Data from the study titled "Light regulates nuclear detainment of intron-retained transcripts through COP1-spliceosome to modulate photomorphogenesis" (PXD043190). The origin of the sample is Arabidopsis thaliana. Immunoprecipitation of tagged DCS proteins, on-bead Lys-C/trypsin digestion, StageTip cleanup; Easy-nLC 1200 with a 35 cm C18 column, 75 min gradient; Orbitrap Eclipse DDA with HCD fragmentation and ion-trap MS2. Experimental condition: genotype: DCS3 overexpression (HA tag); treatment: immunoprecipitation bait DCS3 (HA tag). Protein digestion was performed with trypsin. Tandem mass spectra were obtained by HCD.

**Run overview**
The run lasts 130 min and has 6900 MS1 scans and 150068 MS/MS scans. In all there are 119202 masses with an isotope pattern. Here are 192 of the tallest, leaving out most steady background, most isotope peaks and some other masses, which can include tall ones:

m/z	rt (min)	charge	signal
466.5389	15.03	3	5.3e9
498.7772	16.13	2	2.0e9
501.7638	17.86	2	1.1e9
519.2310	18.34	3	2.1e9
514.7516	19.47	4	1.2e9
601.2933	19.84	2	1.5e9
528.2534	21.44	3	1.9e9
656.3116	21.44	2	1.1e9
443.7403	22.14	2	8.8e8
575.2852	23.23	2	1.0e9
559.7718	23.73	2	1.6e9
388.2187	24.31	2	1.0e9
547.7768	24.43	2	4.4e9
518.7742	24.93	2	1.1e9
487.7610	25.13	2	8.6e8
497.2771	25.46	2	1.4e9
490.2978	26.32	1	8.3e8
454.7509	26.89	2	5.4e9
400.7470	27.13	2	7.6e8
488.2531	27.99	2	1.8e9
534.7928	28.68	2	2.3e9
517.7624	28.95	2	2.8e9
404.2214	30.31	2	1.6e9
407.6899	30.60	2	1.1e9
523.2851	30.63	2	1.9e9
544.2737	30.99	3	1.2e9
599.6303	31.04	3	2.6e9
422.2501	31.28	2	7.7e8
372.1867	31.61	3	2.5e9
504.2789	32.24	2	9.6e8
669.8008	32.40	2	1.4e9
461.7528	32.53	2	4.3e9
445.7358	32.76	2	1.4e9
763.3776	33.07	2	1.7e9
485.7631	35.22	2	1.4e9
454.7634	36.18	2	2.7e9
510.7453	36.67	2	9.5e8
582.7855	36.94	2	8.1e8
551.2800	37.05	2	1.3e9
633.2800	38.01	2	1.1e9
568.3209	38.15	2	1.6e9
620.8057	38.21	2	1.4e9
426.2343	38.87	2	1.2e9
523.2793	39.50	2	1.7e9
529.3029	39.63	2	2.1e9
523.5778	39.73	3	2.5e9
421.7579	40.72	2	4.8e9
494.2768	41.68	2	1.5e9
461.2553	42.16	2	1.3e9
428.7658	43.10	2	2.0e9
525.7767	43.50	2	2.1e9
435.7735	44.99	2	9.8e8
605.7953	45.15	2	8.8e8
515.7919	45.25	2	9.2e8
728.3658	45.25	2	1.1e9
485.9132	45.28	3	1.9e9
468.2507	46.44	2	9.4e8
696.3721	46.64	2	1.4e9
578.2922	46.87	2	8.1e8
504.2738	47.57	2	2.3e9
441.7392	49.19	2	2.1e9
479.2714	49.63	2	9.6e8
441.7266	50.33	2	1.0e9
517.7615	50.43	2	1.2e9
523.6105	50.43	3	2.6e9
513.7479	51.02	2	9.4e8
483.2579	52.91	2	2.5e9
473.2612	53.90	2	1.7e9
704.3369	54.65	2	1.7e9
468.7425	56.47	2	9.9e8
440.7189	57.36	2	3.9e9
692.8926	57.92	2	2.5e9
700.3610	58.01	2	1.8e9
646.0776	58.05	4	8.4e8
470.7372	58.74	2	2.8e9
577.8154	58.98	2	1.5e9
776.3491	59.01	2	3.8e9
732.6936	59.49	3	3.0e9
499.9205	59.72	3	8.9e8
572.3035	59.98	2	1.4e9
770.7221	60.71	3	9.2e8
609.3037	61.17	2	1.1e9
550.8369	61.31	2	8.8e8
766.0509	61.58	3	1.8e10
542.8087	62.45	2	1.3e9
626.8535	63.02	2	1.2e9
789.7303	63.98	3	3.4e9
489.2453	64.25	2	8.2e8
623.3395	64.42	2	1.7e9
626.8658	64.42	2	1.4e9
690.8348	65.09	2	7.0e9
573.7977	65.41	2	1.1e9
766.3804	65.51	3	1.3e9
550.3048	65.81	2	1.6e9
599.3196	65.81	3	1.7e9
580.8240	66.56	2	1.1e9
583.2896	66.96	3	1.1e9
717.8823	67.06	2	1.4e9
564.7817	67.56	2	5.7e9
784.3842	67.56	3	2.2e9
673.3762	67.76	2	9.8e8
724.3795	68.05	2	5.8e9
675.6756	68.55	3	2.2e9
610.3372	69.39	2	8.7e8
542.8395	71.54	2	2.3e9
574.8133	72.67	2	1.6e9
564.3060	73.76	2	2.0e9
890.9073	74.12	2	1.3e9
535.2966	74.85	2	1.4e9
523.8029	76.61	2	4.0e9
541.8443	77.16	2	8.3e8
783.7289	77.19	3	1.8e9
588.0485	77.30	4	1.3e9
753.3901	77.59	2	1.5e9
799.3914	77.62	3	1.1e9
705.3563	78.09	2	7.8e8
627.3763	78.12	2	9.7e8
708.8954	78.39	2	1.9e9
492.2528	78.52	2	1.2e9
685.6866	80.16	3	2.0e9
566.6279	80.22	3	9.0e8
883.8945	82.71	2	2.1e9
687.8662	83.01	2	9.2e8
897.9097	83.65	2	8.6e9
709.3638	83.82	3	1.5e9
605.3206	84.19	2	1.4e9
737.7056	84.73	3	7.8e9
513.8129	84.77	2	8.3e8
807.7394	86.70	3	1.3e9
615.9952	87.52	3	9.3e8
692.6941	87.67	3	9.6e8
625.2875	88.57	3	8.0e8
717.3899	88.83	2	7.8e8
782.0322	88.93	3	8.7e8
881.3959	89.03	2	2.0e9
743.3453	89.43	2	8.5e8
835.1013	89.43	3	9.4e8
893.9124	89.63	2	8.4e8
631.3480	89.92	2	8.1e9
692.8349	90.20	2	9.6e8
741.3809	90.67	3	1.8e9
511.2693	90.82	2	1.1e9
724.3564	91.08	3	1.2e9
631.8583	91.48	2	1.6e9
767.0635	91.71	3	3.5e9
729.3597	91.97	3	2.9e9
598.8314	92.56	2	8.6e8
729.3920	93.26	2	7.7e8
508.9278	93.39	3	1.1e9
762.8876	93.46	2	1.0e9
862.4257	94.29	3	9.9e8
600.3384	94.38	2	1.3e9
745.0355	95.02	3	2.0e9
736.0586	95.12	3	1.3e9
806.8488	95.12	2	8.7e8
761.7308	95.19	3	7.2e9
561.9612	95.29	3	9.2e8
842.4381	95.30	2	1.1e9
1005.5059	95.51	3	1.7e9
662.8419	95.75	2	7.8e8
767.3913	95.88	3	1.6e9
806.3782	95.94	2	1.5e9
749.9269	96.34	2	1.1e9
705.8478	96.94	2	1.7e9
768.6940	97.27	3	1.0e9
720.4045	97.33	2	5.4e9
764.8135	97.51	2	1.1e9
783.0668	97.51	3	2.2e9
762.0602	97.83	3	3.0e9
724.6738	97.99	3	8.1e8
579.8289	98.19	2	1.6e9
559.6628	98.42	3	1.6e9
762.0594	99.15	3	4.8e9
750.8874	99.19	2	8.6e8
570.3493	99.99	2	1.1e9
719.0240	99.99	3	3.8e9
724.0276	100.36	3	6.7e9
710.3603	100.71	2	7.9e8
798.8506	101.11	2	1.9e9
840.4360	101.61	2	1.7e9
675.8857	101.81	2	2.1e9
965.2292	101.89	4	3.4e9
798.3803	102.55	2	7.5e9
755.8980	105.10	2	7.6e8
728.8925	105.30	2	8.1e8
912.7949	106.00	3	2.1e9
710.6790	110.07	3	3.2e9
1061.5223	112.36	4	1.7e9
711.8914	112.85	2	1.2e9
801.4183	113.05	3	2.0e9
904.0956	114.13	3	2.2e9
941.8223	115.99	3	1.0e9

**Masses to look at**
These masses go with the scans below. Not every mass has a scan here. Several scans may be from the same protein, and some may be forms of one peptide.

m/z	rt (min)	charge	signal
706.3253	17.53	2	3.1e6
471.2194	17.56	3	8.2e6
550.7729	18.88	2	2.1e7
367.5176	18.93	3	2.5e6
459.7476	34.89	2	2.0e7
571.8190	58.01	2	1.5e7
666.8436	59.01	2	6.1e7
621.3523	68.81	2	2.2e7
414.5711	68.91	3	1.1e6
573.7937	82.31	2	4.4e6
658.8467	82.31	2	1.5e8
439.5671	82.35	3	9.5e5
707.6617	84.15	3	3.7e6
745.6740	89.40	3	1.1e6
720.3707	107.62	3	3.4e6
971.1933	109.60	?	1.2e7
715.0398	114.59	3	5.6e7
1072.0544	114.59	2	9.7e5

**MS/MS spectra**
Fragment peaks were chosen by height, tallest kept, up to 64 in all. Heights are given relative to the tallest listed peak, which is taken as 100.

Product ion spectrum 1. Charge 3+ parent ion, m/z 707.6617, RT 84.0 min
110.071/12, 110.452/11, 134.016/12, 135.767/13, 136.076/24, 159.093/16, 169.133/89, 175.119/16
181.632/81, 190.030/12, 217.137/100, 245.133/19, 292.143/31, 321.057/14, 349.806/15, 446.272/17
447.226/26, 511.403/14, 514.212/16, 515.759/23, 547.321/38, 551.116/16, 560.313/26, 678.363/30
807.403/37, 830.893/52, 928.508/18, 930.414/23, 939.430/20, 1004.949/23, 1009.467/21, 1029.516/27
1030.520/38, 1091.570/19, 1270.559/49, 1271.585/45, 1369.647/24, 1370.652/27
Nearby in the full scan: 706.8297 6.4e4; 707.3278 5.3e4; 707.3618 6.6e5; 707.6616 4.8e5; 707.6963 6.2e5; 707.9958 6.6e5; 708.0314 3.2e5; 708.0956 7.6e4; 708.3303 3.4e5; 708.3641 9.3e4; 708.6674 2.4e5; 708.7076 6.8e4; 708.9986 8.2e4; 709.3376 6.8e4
Candidate: IMDTPGHVNFSDEMTASLR
P(correct): 99%
Assignments:
m/z 175.119: y1
m/z 446.272: y4
m/z 547.321: y5
m/z 678.363: y6
m/z 807.403: y7
m/z 1009.467: y9
m/z 1369.647: y12
m/z 830.893: y15++
m/z 245.133: b2
m/z 930.414: y17-NH3++
m/z 217.137: a2
m/z 292.143: PGH internal
m/z 110.071: immonium H
m/z 1370.652: y12 13C

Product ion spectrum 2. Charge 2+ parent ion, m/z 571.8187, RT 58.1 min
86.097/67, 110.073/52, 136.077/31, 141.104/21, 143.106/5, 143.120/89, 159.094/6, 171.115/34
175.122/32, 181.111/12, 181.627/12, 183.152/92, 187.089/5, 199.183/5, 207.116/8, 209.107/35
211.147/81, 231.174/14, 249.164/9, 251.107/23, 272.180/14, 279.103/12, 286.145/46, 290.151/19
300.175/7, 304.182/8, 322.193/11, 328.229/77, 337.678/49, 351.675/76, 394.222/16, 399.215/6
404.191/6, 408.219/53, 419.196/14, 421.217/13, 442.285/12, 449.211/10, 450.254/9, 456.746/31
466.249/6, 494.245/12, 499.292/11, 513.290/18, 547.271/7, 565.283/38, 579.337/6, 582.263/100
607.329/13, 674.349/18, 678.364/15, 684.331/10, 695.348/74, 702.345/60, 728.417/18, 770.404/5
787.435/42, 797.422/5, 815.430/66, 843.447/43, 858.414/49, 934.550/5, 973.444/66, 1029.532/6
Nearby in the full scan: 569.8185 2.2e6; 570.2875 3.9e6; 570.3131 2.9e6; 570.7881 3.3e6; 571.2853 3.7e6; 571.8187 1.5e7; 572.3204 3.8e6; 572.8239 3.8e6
Candidate: HAIQDHLPIV
P(correct): 99%
Assignments:
m/z 231.174: y2
m/z 328.229: y3
m/z 934.550: y8
m/z 209.107: b2
m/z 322.193: b3
m/z 450.254: b4
m/z 565.283: b5
m/z 702.345: b6
m/z 351.675: b6++
m/z 815.430: b7
m/z 408.219: b7++
m/z 456.746: b8++
m/z 513.290: b9++
m/z 304.182: b3-H2O
m/z 547.271: b5-H2O
m/z 684.331: b6-H2O
m/z 797.422: b7-H2O
m/z 399.215: b7-H2O++
m/z 181.111: a2
m/z 674.349: a6
m/z 787.435: a7
m/z 494.245: IQDH internal
m/z 86.097: immonium L/I
m/z 110.073: immonium H

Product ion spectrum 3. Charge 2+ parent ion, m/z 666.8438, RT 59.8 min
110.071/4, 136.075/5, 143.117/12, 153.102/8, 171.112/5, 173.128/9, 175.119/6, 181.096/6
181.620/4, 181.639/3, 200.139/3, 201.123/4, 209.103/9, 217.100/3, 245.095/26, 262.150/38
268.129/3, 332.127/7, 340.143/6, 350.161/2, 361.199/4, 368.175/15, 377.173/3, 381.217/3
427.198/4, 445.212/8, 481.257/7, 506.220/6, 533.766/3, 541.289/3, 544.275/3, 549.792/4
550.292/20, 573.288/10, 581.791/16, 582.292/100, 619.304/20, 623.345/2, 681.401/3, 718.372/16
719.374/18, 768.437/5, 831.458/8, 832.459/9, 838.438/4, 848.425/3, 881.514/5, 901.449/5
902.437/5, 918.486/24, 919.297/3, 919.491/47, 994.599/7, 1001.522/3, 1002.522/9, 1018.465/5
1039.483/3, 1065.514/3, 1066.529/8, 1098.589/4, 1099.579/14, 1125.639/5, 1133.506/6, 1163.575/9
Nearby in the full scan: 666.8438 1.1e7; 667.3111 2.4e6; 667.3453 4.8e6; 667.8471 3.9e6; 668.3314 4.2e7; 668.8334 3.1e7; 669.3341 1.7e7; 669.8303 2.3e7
Candidate: AVPM[Oxidation]SLVLEDSR
P(correct): 99%
Assignments:
m/z 175.119: y1
m/z 262.150: y2
m/z 377.173: y3
m/z 506.220: y4
m/z 619.304: y5
m/z 718.372: y6
m/z 831.458: y7
m/z 918.486: y8
m/z 1065.514: y9
m/z 581.791: y10++
m/z 171.112: b2
m/z 1001.522: y9-CH4SO
m/z 549.792: y10-CH4SO++
m/z 153.102: b2-H2O
m/z 143.117: a2
m/z 332.127: PM[Oxidation]S internal
m/z 445.212: PM[Oxidation]SL internal
m/z 544.275: PM[Oxidation]SLV internal

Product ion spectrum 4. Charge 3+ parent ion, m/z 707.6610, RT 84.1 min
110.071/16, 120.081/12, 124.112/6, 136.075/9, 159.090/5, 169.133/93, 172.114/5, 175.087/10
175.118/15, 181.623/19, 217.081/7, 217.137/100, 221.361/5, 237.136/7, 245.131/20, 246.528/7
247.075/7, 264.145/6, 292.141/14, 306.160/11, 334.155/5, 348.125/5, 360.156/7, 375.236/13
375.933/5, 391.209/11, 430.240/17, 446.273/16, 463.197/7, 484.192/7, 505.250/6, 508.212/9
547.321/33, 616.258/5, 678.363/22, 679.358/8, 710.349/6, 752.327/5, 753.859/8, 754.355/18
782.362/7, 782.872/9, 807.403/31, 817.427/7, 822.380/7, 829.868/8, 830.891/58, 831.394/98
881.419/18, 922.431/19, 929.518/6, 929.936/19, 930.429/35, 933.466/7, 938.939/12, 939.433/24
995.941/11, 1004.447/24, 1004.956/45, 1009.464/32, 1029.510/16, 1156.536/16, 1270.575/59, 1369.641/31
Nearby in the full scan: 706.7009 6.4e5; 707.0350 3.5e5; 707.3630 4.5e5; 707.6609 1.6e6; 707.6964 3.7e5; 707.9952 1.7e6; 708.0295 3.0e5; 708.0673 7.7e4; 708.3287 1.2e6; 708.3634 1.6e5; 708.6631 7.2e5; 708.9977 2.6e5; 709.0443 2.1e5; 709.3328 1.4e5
Same precursor as scan 1 and at about the same time. Shared peaks include scan 1's y1, y4, y5, y6, y7, y9, y12 and y15++.
Candidate: IMDTPGHVNFSDEMTASLR
P(correct): 99%
Assignments:
m/z 175.118: y1
m/z 375.236: y3
m/z 446.273: y4
m/z 547.321: y5
m/z 678.363: y6
m/z 807.403: y7
m/z 922.431: y8
m/z 1009.464: y9
m/z 1156.536: y10
m/z 1270.575: y11
m/z 1369.641: y12
m/z 753.859: y13++
m/z 782.362: y14++
m/z 830.891: y15++
m/z 881.419: y16++
m/z 938.939: y17++
m/z 1004.447: y18++
m/z 245.131: b2
m/z 360.156: b3
m/z 752.327: b7
m/z 822.380: y15-NH3++
m/z 929.936: y17-H2O++
m/z 930.429: y17-NH3++
m/z 995.941: y18-NH3++
m/z 217.137: a2
m/z 217.081: DT internal
m/z 237.136: HV internal
m/z 247.075: MD internal
m/z 292.141: PGH internal
m/z 348.125: MDT internal
m/z 391.209: PGHV internal
m/z 505.250: PGHVN internal
m/z 110.071: immonium H
m/z 120.081: immonium F
m/z 831.394: y15++ 13C
m/z 939.433: y17++ 13C
m/z 1004.956: y18++ 13C

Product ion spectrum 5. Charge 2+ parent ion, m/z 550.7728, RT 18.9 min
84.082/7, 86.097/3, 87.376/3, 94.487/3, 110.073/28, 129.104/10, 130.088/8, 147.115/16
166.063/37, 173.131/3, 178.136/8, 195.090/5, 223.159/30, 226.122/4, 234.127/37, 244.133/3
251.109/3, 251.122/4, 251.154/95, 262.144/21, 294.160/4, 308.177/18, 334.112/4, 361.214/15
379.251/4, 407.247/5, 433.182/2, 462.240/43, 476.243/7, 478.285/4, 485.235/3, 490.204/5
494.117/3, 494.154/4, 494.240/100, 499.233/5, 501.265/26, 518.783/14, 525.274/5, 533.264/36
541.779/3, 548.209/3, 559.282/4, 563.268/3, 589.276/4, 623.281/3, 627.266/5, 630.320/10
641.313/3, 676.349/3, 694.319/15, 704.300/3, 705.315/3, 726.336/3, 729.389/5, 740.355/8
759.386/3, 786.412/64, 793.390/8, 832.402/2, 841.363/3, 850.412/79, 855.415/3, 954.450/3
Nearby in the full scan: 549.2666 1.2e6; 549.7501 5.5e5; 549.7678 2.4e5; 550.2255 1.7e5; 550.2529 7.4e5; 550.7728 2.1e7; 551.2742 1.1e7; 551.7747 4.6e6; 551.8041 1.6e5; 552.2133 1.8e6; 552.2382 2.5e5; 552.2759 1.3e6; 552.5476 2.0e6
Candidate: LHGVAM[Oxidation]DVDK
P(correct): 99%
Assignments:
m/z 147.115: y1
m/z 262.144: y2
m/z 361.214: y3
m/z 476.243: y4
m/z 623.281: y5
m/z 694.319: y6
m/z 793.390: y7
m/z 850.412: y8
m/z 494.240: y9++
m/z 251.154: b2
m/z 308.177: b3
m/z 407.247: b4
m/z 478.285: b5
m/z 740.355: b7
m/z 954.450: b9
m/z 129.104: y1-H2O
m/z 130.088: y1-NH3
m/z 244.133: y2-H2O
m/z 559.282: y5-CH4SO
m/z 630.320: y6-CH4SO
m/z 729.389: y7-CH4SO
m/z 786.412: y8-CH4SO
m/z 832.402: y8-H2O
m/z 462.240: y9-CH4SO++
m/z 485.235: y9-H2O++
m/z 676.349: b7-CH4SO
m/z 223.159: a2
m/z 379.251: a4
m/z 518.783: precursor-CH4SO++
m/z 541.779: precursor-H2O++
m/z 195.090: HG internal
m/z 294.160: HGV internal
m/z 334.112: AM[Oxidation]D internal
m/z 433.182: VAM[Oxidation]D internal
m/z 84.082: immonium K-NH3
m/z 86.097: immonium L/I
m/z 110.073: immonium H

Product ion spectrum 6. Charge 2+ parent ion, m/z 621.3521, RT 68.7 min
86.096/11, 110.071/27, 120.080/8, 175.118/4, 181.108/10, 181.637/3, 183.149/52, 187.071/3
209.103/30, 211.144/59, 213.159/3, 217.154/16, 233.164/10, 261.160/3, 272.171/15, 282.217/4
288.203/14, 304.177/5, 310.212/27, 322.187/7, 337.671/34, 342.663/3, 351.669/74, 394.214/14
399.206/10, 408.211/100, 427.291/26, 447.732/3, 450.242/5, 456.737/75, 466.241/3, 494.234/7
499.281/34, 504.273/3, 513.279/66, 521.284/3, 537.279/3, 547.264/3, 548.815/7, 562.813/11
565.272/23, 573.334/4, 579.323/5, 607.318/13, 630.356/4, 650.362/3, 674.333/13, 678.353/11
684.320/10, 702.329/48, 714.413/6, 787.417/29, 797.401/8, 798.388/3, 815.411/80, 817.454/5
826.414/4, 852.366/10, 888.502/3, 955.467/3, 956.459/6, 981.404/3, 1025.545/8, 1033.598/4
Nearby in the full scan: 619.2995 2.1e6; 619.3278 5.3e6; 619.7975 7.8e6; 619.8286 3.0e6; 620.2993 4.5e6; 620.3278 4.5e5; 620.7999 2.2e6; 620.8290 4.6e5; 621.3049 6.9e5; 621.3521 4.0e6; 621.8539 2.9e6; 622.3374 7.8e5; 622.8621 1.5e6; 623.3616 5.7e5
Against scan 2, this peptide measures about 99.07 Da heavier. The peaks in common include that scan's b4, b5, b6, b6++, b7, b7++, b8++ and b9++. Moved by the same mass: scan 2's y3 to 427.291 (y4 here), y8 to 1033.598 (y9 here).
Candidate: HAIQDHLPIVV
P(correct): 99%
Assignments:
m/z 217.154: y2
m/z 427.291: y4
m/z 1033.598: y9
m/z 209.103: b2
m/z 322.187: b3
m/z 450.242: b4
m/z 565.272: b5
m/z 702.329: b6
m/z 351.669: b6++
m/z 815.411: b7
m/z 408.211: b7++
m/z 456.737: b8++
m/z 1025.545: b9
m/z 513.279: b9++
m/z 562.813: b10++
m/z 304.177: b3-H2O
m/z 547.264: b5-H2O
m/z 684.320: b6-H2O
m/z 342.663: b6-H2O++
m/z 797.401: b7-H2O
m/z 798.388: b7-NH3
m/z 399.206: b7-H2O++
m/z 447.732: b8-H2O++
m/z 504.273: b9-H2O++
m/z 181.108: a2
m/z 537.279: a5
m/z 674.333: a6
m/z 787.417: a7
m/z 183.149: LP-CO internal
m/z 211.144: LP internal
m/z 213.159: IV internal
m/z 310.212: PIV internal
m/z 494.234: IQDH internal
m/z 86.096: immonium L/I
m/z 110.071: immonium H

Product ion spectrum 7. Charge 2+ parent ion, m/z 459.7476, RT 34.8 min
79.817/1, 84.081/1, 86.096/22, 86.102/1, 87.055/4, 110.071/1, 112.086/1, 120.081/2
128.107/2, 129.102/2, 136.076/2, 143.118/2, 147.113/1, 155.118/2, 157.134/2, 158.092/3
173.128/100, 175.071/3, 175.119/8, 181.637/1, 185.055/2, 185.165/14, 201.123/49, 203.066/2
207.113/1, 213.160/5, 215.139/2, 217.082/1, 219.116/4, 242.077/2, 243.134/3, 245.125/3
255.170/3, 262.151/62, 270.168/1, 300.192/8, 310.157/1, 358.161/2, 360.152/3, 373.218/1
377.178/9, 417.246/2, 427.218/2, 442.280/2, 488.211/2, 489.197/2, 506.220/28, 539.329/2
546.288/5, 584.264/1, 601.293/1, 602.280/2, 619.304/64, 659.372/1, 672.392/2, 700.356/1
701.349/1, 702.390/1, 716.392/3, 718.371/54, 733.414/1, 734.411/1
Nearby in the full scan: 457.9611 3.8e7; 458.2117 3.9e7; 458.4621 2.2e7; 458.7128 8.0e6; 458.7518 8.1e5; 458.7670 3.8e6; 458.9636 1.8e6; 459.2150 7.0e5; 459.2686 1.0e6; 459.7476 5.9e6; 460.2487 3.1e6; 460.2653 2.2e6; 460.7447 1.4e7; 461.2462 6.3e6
Against scan 3, this peptide measures about 414.19 Da lighter. The peaks in common include that scan's y1, y2, y3, y4, y5 and y6.
Candidate: SLVLEDSR
P(correct): 99%
Assignments:
m/z 175.119: y1
m/z 262.151: y2
m/z 377.178: y3
m/z 506.220: y4
m/z 619.304: y5
m/z 310.157: y5++
m/z 718.371: y6
m/z 201.123: b2
m/z 300.192: b3
m/z 158.092: y1-NH3
m/z 245.125: y2-NH3
m/z 360.152: y3-NH3
m/z 488.211: y4-H2O
m/z 489.197: y4-NH3
m/z 601.293: y5-H2O
m/z 602.280: y5-NH3
m/z 700.356: y6-H2O
m/z 701.349: y6-NH3
m/z 173.128: a2
m/z 175.071: DS-CO internal
m/z 185.055: DS-H2O internal
m/z 185.165: LV-CO internal
m/z 203.066: DS internal
m/z 213.160: LV internal
m/z 215.139: LE-CO internal
m/z 243.134: LE internal
m/z 358.161: LED internal
m/z 86.096: immonium L/I
m/z 112.086: immonium R-NH3

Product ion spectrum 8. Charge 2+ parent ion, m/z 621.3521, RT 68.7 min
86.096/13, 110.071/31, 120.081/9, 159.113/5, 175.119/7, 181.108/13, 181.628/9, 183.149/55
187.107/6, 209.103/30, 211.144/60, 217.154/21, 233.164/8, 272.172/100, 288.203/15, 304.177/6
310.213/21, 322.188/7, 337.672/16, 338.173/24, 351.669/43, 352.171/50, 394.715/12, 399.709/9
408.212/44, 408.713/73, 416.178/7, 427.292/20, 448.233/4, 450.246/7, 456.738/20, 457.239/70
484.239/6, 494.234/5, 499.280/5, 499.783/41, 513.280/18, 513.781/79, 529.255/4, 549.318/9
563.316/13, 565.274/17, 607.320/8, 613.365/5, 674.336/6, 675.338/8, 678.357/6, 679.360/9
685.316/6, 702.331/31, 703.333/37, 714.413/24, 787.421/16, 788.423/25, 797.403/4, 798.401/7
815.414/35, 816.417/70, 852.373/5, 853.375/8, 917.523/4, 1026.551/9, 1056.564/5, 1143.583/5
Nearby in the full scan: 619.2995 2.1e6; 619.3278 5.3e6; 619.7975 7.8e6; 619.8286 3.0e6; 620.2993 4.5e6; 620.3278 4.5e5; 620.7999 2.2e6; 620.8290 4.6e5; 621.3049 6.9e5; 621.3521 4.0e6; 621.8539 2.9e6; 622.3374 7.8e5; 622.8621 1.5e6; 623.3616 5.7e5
The same precursor as scan 6 and at about the same time. Shared peaks include that scan's b6, b6++, b7, b7++, b8++, b9++, y2 and y4.
Candidate: HAIQDHLPIVV
P(correct): 99%
Assignments:
m/z 217.154: y2
m/z 427.292: y4
m/z 209.103: b2
m/z 322.188: b3
m/z 450.246: b4
m/z 565.274: b5
m/z 702.331: b6
m/z 351.669: b6++
m/z 815.414: b7
m/z 408.212: b7++
m/z 456.738: b8++
m/z 513.280: b9++
m/z 304.177: b3-H2O
m/z 797.403: b7-H2O
m/z 181.108: a2
m/z 674.336: a6
m/z 787.421: a7
m/z 310.213: PIV internal
m/z 494.234: IQDH internal
m/z 86.096: immonium L/I
m/z 110.071: immonium H

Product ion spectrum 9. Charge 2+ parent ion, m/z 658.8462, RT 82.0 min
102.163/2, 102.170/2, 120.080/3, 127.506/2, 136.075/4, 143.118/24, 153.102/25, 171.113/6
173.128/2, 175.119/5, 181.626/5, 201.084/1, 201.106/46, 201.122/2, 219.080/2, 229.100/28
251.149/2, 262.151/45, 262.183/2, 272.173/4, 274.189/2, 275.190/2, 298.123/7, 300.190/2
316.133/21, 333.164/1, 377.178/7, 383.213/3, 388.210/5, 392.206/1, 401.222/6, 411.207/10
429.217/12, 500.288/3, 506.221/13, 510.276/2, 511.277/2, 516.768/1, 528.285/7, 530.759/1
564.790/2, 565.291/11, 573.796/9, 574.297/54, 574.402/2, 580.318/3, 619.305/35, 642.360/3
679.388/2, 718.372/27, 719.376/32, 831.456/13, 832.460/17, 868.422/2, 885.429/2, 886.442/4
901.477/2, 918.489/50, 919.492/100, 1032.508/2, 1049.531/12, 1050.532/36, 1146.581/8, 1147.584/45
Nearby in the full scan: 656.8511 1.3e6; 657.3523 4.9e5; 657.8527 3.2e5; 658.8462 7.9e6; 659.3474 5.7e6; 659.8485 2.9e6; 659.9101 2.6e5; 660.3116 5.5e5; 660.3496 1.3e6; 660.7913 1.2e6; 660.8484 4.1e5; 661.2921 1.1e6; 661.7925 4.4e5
Against scan 3, this peptide measures about 16.00 Da lighter. The peaks in common include scan 3's y1, y2, y3, y4, y5, y6, y7 and y8. Shifted by that mass, divided by the ion's charge: that scan's y9 to 1049.531, y10++ to 573.796.
Candidate: AVPMSLVLEDSR
P(correct): 99%
Assignments:
m/z 175.119: y1
m/z 262.151: y2
m/z 377.178: y3
m/z 506.221: y4
m/z 619.305: y5
m/z 718.372: y6
m/z 831.456: y7
m/z 918.489: y8
m/z 1049.531: y9
m/z 1146.581: y10
m/z 573.796: y10++
m/z 171.113: b2
m/z 1032.508: y9-NH3
m/z 564.790: y10-H2O++
m/z 153.102: b2-H2O
m/z 143.118: a2
m/z 298.123: PMS-H2O internal
m/z 300.190: SLV internal
m/z 316.133: PMS internal
m/z 429.217: PMSL internal
m/z 528.285: PMSLV internal

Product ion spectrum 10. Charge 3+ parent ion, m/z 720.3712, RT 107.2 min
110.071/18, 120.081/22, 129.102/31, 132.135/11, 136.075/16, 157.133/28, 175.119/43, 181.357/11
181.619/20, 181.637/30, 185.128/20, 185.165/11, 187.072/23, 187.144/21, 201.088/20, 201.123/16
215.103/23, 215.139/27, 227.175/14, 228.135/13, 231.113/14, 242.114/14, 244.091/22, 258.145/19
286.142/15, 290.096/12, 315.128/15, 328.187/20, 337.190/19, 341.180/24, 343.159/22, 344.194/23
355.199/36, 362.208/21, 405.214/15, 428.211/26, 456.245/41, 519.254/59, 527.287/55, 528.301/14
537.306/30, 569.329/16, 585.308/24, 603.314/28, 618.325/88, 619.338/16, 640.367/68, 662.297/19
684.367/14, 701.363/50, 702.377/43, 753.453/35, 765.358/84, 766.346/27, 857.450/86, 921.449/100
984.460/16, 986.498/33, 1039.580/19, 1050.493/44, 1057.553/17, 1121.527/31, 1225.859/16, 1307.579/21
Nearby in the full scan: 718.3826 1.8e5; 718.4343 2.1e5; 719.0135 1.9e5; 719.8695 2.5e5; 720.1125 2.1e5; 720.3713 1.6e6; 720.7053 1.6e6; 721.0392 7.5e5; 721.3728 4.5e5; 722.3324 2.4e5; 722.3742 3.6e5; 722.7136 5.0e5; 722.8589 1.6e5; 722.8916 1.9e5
Candidate: LADGAVLIVDAAEGVM[Oxidation]VNTER
P(correct): 99%
Assignments:
m/z 175.119: y1
m/z 405.214: y3
m/z 519.254: y4
m/z 618.325: y5
m/z 765.358: y6
m/z 921.449: y8
m/z 1050.493: y9
m/z 1121.527: y10
m/z 1307.579: y12
m/z 185.128: b2
m/z 428.211: b5
m/z 527.287: b6
m/z 640.367: b7
m/z 753.453: b8
m/z 701.363: y6-CH4SO
m/z 986.498: y9-CH4SO
m/z 857.450: y16-H2O++
m/z 157.133: a2
m/z 187.072: AD internal
m/z 201.088: AE internal
m/z 215.103: VD internal
m/z 227.175: LI internal
m/z 228.135: GAV internal
m/z 244.091: ADG internal
m/z 286.142: VDA internal
m/z 315.128: ADGA internal
m/z 328.187: IVD internal

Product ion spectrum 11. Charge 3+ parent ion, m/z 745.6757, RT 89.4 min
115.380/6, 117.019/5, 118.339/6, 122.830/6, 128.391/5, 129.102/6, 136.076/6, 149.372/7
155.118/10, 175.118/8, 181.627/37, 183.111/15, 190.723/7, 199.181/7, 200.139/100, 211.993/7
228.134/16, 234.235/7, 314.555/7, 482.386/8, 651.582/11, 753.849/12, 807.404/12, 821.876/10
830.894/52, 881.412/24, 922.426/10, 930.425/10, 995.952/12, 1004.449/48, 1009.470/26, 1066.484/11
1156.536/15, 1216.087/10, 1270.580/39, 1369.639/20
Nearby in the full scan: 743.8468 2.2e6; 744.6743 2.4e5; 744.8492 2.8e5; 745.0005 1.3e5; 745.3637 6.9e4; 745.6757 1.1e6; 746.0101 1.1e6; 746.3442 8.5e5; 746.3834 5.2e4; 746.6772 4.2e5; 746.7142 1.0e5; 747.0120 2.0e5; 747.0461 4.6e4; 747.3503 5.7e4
Relative to scan 1, this peptide measures about 114.04 Da heavier. Shared peaks include that scan's y1, y7, y9, y12 and y15++.
Candidate: NIMDTPGHVNFSDEMTASLR
P(correct): 99%
Assignments:
m/z 175.118: y1
m/z 807.404: y7
m/z 922.426: y8
m/z 1009.470: y9
m/z 1156.536: y10
m/z 1270.580: y11
m/z 1369.639: y12
m/z 753.849: y13++
m/z 830.894: y15++
m/z 881.412: y16++
m/z 1004.449: y18++
m/z 228.134: b2
m/z 821.876: y15-H2O++
m/z 930.425: y17-NH3++
m/z 995.952: y18-NH3++
m/z 200.139: a2

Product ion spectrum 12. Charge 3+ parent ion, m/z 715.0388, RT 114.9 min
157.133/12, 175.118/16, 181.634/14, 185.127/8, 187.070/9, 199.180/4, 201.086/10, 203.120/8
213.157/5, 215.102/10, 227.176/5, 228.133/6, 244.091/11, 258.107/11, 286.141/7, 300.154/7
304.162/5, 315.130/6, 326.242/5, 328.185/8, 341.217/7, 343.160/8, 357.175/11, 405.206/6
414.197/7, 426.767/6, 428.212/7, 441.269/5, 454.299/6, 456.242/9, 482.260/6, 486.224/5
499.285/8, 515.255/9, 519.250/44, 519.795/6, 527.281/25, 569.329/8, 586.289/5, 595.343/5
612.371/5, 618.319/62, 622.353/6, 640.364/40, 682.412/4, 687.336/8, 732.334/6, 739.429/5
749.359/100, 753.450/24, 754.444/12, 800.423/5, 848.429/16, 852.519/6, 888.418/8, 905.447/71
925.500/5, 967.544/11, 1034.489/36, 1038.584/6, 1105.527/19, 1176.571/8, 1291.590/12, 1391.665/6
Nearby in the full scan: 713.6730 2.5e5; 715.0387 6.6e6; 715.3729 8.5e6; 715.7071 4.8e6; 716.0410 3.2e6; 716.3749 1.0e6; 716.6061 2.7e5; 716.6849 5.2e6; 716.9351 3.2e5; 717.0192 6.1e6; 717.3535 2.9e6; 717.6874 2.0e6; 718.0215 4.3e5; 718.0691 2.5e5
Against scan 10, the neutral mass is about 16.00 Da lighter. Recurring here: scan 10's b5, b6, b7, b8, y1, y3, y4 and y5. Shifted by that mass: scan 10's y6 to 749.359, y8 to 905.447, y9 to 1034.489, y10 to 1105.527, y12 to 1291.590.
Candidate: LADGAVLIVDAAEGVMVNTER
P(correct): 99%
Assignments:
m/z 175.118: y1
m/z 304.162: y2
m/z 405.206: y3
m/z 519.250: y4
m/z 618.319: y5
m/z 749.359: y6
m/z 848.429: y7
m/z 905.447: y8
m/z 1034.489: y9
m/z 1105.527: y10
m/z 1176.571: y11
m/z 1291.590: y12
m/z 185.127: b2
m/z 300.154: b3
m/z 357.175: b4
m/z 428.212: b5
m/z 527.281: b6
m/z 640.364: b7
m/z 753.450: b8
m/z 852.519: b9
m/z 967.544: b10
m/z 1038.584: b11
m/z 732.334: y6-NH3
m/z 888.418: y8-NH3
m/z 622.353: b7-H2O
m/z 157.133: a2
m/z 499.285: a6
m/z 612.371: a7
m/z 187.070: AD internal
m/z 199.180: LI-CO internal
m/z 201.086: AE internal
m/z 213.157: VL internal
m/z 215.102: VD internal
m/z 227.176: LI internal
m/z 228.133: GAV internal
m/z 244.091: ADG internal
m/z 258.107: DAA internal
m/z 286.141: VDA internal
m/z 315.130: ADGA internal
m/z 326.242: VLI internal
m/z 328.185: IVD internal
m/z 341.217: GAVL internal
m/z 343.160: DGAV internal
m/z 441.269: LIVD internal

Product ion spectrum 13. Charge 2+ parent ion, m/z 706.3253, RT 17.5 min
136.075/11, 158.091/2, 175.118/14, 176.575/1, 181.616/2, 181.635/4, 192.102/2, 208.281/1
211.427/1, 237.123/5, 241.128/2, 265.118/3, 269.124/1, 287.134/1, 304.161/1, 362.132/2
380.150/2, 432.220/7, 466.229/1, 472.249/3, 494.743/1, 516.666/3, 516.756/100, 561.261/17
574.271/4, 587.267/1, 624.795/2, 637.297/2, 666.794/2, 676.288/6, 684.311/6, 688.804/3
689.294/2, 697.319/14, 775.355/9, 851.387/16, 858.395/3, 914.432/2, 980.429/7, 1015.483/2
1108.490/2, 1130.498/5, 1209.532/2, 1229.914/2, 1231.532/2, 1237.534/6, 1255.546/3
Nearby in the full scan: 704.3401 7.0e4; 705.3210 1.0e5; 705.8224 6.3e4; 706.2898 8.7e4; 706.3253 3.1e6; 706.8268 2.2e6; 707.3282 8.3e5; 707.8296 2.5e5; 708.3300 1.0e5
Candidate: YTDTRVDEQER
P(correct): 99%
Assignments:
m/z 175.118: y1
m/z 304.161: y2
m/z 432.220: y3
m/z 561.261: y4
m/z 676.288: y5
m/z 775.355: y6
m/z 466.229: y7++
m/z 516.756: y8++
m/z 574.271: y9++
m/z 624.795: y10++
m/z 265.118: b2
m/z 637.297: b5
m/z 851.387: b7
m/z 980.429: b8
m/z 1108.490: b9
m/z 1237.534: b10
m/z 158.091: y1-NH3
m/z 287.134: y2-NH3
m/z 914.432: y7-NH3
m/z 1015.483: y8-NH3
m/z 1130.498: y9-NH3
m/z 362.132: b3-H2O
m/z 237.123: a2
m/z 1209.532: a10
m/z 697.319: precursor-H2O++
m/z 472.249: DTRV internal
m/z 136.075: immonium Y

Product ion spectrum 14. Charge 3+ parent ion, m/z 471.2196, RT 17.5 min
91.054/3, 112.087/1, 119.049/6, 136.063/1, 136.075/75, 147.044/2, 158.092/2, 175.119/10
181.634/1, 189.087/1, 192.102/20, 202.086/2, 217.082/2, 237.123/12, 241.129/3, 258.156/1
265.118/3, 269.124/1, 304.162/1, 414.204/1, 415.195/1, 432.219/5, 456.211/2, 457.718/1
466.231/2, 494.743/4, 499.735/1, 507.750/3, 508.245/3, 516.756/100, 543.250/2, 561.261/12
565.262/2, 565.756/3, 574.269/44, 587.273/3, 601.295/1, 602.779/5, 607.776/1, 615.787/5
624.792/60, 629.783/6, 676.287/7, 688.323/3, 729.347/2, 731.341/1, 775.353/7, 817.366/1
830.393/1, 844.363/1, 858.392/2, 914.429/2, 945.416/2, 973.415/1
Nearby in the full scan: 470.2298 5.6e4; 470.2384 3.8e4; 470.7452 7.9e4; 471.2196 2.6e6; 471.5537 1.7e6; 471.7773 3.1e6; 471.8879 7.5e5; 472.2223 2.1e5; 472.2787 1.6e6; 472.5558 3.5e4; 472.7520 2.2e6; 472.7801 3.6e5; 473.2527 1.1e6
Same neutral mass as scan 13, at another charge and at about the same time. The peaks in common include that scan's y3, y4, y5, y6, y7++, y8++, y9++ and y10++.
Candidate: YTDTRVDEQER
P(correct): 99%
Assignments:
m/z 175.119: y1
m/z 304.162: y2
m/z 432.219: y3
m/z 561.261: y4
m/z 676.287: y5
m/z 775.353: y6
m/z 466.231: y7++
m/z 516.756: y8++
m/z 574.269: y9++
m/z 624.792: y10++
m/z 265.118: b2
m/z 158.092: y1-NH3
m/z 414.204: y3-H2O
m/z 415.195: y3-NH3
m/z 543.250: y4-H2O
m/z 914.429: y7-NH3
m/z 457.718: y7-NH3++
m/z 507.750: y8-H2O++
m/z 508.245: y8-NH3++
m/z 565.262: y9-H2O++
m/z 565.756: y9-NH3++
m/z 615.787: y10-H2O++
m/z 237.123: a2
m/z 189.087: TD-CO internal
m/z 217.082: TD internal
m/z 258.156: TR internal
m/z 112.087: immonium R-NH3
m/z 136.075: immonium Y

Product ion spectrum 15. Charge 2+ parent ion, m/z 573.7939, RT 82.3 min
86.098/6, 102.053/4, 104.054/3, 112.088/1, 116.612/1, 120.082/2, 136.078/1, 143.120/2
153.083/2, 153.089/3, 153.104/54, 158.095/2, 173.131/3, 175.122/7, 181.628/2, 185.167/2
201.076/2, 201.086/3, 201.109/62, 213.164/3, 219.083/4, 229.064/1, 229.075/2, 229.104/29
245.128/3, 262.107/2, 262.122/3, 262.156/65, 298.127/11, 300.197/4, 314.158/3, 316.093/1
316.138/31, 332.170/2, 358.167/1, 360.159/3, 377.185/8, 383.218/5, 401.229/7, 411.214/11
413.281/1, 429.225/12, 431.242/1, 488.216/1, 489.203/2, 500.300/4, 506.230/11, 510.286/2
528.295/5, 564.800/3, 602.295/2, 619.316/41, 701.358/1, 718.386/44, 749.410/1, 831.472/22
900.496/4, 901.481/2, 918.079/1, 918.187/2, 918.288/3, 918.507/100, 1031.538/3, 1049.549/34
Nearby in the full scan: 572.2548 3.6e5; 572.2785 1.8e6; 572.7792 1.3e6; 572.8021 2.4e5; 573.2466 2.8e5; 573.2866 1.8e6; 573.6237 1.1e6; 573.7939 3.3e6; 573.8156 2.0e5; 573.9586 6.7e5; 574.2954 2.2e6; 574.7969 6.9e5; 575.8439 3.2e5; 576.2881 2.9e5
Relative to scan 9, the neutral mass is about 170.10 Da lighter. The two peak together, so the shorter may have broken off the longer in the ion source. The peaks in common include scan 9's y2, y3, y4, y5, y6, y7, y8 and y9.
Candidate: PMSLVLEDSR
P(correct): 99%
Assignments:
m/z 175.122: y1
m/z 262.156: y2
m/z 377.185: y3
m/z 506.230: y4
m/z 619.316: y5
m/z 718.386: y6
m/z 831.472: y7
m/z 918.507: y8
m/z 1049.549: y9
m/z 229.104: b2
m/z 316.138: b3
m/z 429.225: b4
m/z 528.295: b5
m/z 158.095: y1-NH3
m/z 245.128: y2-NH3
m/z 360.159: y3-NH3
m/z 488.216: y4-H2O
m/z 489.203: y4-NH3
m/z 701.358: y6-NH3
m/z 900.496: y8-H2O
m/z 901.481: y8-NH3
m/z 1031.538: y9-H2O
m/z 298.127: b3-H2O
m/z 411.214: b4-H2O
m/z 510.286: b5-H2O
m/z 201.109: a2
m/z 401.229: a4
m/z 500.300: a5
m/z 564.800: precursor-H2O++
m/z 185.167: LV-CO internal
m/z 213.164: LV internal
m/z 219.083: MS internal
m/z 300.197: SLV internal
m/z 314.158: MSL-H2O internal
m/z 332.170: MSL internal
m/z 358.167: LED internal
m/z 413.281: SLVL internal
m/z 431.242: MSLV internal
m/z 86.098: immonium L/I
m/z 104.054: immonium M
m/z 112.088: immonium R-NH3

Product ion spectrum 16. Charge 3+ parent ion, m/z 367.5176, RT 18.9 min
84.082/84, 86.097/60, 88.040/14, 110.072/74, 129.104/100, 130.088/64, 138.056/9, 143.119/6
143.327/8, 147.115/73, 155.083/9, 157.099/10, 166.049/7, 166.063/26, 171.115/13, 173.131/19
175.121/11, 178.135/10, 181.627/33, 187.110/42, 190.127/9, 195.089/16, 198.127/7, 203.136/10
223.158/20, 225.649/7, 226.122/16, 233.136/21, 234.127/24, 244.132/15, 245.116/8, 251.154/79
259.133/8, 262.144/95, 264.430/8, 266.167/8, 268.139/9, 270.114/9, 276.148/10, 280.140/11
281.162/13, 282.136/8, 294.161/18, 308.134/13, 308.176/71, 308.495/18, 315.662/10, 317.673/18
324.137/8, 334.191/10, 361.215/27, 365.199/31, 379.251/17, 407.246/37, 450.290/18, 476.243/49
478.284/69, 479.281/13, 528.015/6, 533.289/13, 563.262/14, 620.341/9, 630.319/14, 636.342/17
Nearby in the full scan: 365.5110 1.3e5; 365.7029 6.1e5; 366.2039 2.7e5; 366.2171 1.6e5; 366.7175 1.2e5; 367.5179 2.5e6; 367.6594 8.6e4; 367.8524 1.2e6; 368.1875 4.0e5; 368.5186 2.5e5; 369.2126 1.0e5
The same neutral mass as scan 5, in a different charge state and at about the same time. Recurring here: that scan's b2, b3, b4, b5, y1, y2, y3 and y4.
Candidate: LHGVAM[Oxidation]DVDK
P(correct): 99%
Assignments:
m/z 147.115: y1
m/z 262.144: y2
m/z 361.215: y3
m/z 476.243: y4
m/z 251.154: b2
m/z 308.176: b3
m/z 407.246: b4
m/z 478.284: b5
m/z 129.104: y1-H2O
m/z 130.088: y1-NH3
m/z 244.132: y2-H2O
m/z 245.116: y2-NH3
m/z 630.319: y6-CH4SO
m/z 223.158: a2
m/z 379.251: a4
m/z 450.290: a5
m/z 143.119: VA-CO internal
m/z 157.099: GV internal
m/z 171.115: VA internal
m/z 195.089: HG internal
m/z 294.161: HGV internal
m/z 365.199: HGVA internal
m/z 84.082: immonium K-NH3
m/z 86.097: immonium L/I
m/z 88.040: immonium D
m/z 110.072: immonium H

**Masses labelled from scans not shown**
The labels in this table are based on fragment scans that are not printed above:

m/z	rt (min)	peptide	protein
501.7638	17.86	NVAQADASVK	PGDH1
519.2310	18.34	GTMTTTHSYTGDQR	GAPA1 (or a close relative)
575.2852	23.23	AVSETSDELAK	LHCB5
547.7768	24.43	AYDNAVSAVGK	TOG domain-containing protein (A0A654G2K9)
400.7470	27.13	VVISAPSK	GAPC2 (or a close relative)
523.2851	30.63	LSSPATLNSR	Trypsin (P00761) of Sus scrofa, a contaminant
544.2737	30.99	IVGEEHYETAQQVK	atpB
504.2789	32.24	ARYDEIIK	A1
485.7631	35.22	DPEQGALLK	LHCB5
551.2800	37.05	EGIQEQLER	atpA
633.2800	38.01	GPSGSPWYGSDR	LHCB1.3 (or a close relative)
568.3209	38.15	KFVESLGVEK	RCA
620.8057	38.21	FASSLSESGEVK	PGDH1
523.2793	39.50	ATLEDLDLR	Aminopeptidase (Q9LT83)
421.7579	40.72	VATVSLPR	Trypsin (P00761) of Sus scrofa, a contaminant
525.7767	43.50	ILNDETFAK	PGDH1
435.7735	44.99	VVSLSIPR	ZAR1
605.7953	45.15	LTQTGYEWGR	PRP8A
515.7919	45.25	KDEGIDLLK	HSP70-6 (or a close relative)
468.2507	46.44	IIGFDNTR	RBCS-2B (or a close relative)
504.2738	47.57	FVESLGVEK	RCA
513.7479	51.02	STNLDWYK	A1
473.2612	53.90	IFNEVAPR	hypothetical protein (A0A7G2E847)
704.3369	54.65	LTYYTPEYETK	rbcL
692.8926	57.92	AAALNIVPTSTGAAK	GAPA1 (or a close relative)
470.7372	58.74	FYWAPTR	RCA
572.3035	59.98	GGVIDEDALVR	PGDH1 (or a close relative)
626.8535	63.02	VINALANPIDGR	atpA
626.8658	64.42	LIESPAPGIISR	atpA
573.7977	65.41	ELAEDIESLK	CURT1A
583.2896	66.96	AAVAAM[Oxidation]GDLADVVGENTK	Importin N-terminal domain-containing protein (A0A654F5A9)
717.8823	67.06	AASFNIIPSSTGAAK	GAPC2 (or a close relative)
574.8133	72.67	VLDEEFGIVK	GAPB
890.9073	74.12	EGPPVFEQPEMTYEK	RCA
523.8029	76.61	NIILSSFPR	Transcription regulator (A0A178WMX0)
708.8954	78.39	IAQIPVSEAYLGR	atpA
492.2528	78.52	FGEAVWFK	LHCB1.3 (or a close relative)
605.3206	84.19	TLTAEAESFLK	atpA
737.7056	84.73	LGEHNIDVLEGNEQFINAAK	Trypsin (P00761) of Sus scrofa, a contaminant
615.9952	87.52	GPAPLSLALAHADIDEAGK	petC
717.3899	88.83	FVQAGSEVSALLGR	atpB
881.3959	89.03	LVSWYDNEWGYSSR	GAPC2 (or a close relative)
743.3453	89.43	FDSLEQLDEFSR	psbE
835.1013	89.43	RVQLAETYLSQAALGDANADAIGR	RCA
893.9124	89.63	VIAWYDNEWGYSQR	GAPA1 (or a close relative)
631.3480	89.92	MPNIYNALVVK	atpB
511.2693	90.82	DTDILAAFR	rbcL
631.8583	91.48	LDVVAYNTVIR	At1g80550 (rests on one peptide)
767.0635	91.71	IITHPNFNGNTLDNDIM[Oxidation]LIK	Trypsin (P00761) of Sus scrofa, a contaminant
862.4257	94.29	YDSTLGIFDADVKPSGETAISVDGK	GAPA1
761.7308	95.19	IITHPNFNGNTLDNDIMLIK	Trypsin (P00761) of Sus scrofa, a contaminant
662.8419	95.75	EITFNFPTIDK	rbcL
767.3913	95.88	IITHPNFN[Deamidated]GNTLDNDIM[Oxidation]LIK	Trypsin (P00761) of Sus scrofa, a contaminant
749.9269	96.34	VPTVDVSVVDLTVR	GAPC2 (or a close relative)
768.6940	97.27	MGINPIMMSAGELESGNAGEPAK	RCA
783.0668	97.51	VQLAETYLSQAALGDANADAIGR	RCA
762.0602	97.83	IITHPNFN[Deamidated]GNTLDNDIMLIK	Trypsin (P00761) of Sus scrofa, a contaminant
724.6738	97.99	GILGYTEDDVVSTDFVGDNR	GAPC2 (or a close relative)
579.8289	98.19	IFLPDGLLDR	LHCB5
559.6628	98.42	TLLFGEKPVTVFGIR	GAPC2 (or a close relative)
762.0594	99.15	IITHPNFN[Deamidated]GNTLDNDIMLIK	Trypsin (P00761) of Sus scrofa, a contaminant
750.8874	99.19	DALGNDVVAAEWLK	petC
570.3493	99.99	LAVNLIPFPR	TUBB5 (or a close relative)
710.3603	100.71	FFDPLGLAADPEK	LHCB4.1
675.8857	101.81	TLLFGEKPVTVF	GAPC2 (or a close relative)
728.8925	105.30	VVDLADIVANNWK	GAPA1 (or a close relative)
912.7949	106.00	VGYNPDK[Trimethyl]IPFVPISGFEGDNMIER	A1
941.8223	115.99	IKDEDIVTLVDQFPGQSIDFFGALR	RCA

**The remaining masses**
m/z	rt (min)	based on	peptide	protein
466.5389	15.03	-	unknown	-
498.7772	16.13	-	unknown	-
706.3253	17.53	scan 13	YTDTRVDEQER	CLO (or a close relative)
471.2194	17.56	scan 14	YTDTRVDEQER	CLO (or a close relative)
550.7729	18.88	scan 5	LHGVAM[Oxidation]DVDK	CLO (or a close relative)
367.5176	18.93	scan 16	LHGVAM[Oxidation]DVDK	CLO (or a close relative)
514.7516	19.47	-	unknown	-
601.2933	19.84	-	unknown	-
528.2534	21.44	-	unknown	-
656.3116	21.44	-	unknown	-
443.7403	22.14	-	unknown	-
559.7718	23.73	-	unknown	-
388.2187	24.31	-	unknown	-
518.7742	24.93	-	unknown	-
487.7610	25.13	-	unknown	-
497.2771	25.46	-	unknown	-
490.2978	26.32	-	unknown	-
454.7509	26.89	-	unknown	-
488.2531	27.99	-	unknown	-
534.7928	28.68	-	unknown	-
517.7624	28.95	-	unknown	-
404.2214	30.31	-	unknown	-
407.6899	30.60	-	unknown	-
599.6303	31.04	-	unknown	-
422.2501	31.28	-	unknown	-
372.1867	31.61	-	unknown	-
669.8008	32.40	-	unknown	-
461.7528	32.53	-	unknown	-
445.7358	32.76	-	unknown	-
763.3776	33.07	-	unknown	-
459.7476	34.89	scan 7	SLVLEDSR	CLO (or a close relative)
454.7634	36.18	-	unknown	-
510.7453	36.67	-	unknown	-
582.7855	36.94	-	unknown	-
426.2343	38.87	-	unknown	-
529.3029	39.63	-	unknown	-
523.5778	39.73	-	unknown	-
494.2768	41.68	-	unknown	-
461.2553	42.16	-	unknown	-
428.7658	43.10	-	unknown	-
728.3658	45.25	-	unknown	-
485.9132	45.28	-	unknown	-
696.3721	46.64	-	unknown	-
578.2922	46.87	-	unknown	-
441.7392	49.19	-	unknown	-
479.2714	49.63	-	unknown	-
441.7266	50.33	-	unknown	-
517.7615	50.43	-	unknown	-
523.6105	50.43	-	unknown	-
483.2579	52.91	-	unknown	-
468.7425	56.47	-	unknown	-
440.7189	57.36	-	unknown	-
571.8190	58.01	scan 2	HAIQDHLPIV	CLO (or a close relative)
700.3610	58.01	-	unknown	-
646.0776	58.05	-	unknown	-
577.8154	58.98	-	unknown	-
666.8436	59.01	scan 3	AVPM[Oxidation]SLVLEDSR	CLO (or a close relative)
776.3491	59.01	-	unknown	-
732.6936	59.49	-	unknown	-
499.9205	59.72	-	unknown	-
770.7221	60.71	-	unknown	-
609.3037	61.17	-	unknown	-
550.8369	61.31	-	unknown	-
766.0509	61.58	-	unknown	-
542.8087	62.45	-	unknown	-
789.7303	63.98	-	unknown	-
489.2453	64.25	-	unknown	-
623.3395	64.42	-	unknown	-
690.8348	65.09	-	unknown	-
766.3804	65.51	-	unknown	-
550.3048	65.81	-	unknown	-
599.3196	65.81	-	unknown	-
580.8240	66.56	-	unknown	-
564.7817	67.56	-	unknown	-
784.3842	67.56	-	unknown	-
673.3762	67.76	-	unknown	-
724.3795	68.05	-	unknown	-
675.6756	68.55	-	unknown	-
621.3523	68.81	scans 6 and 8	HAIQDHLPIVV	CLO (or a close relative)
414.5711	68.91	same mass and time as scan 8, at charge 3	HAIQDHLPIVV	CLO (or a close relative)
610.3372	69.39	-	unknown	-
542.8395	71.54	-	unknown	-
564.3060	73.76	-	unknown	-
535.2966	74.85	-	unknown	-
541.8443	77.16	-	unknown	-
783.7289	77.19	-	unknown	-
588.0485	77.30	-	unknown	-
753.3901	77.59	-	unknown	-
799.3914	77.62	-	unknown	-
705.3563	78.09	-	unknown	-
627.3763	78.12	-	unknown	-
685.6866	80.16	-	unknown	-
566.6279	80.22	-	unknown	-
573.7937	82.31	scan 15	PMSLVLEDSR	CLO (or a close relative)
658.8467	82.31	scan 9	AVPMSLVLEDSR	CLO (or a close relative)
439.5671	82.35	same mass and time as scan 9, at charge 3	AVPMSLVLEDSR	CLO (or a close relative)
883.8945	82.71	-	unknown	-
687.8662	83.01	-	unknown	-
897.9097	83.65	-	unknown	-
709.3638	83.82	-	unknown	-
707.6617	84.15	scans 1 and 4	IMDTPGHVNFSDEMTASLR	CLO
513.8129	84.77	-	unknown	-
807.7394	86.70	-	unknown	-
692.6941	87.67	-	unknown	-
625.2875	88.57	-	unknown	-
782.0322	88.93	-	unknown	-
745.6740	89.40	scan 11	NIMDTPGHVNFSDEMTASLR	CLO
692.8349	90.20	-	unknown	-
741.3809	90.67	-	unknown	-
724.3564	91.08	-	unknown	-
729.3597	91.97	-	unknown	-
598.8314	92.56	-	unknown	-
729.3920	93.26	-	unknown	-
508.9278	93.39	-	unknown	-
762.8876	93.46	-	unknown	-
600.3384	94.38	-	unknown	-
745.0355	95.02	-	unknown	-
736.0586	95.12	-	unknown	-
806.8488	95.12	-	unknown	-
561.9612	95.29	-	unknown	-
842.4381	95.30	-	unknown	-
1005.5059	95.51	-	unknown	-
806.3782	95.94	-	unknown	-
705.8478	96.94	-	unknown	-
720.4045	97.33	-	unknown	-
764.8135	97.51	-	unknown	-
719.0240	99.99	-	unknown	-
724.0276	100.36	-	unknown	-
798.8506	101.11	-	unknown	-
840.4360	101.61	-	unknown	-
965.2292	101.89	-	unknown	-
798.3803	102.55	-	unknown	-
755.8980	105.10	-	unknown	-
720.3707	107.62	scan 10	LADGAVLIVDAAEGVM[Oxidation]VNTER	CLO
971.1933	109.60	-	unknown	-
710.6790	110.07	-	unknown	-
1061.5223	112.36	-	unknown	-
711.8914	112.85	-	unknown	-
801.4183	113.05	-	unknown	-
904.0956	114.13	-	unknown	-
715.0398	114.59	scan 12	LADGAVLIVDAAEGVMVNTER	CLO
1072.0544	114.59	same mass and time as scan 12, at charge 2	LADGAVLIVDAAEGVMVNTER	CLO

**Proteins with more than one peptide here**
- Scans 1, 2, 3, 4, 5, 6, 7, 8, 9, 10, 11, 12, 13, 14, 15 and 16: 10 peptides of 110 kDa U5 small nuclear ribonucleoprotein component CLO (CLO, Q9LNC5). These scans cover residues 178-188, 194-205, 212-252, 256-266 and 343-352 of its 987 residues. 7 of the peptides could also come from a close relative.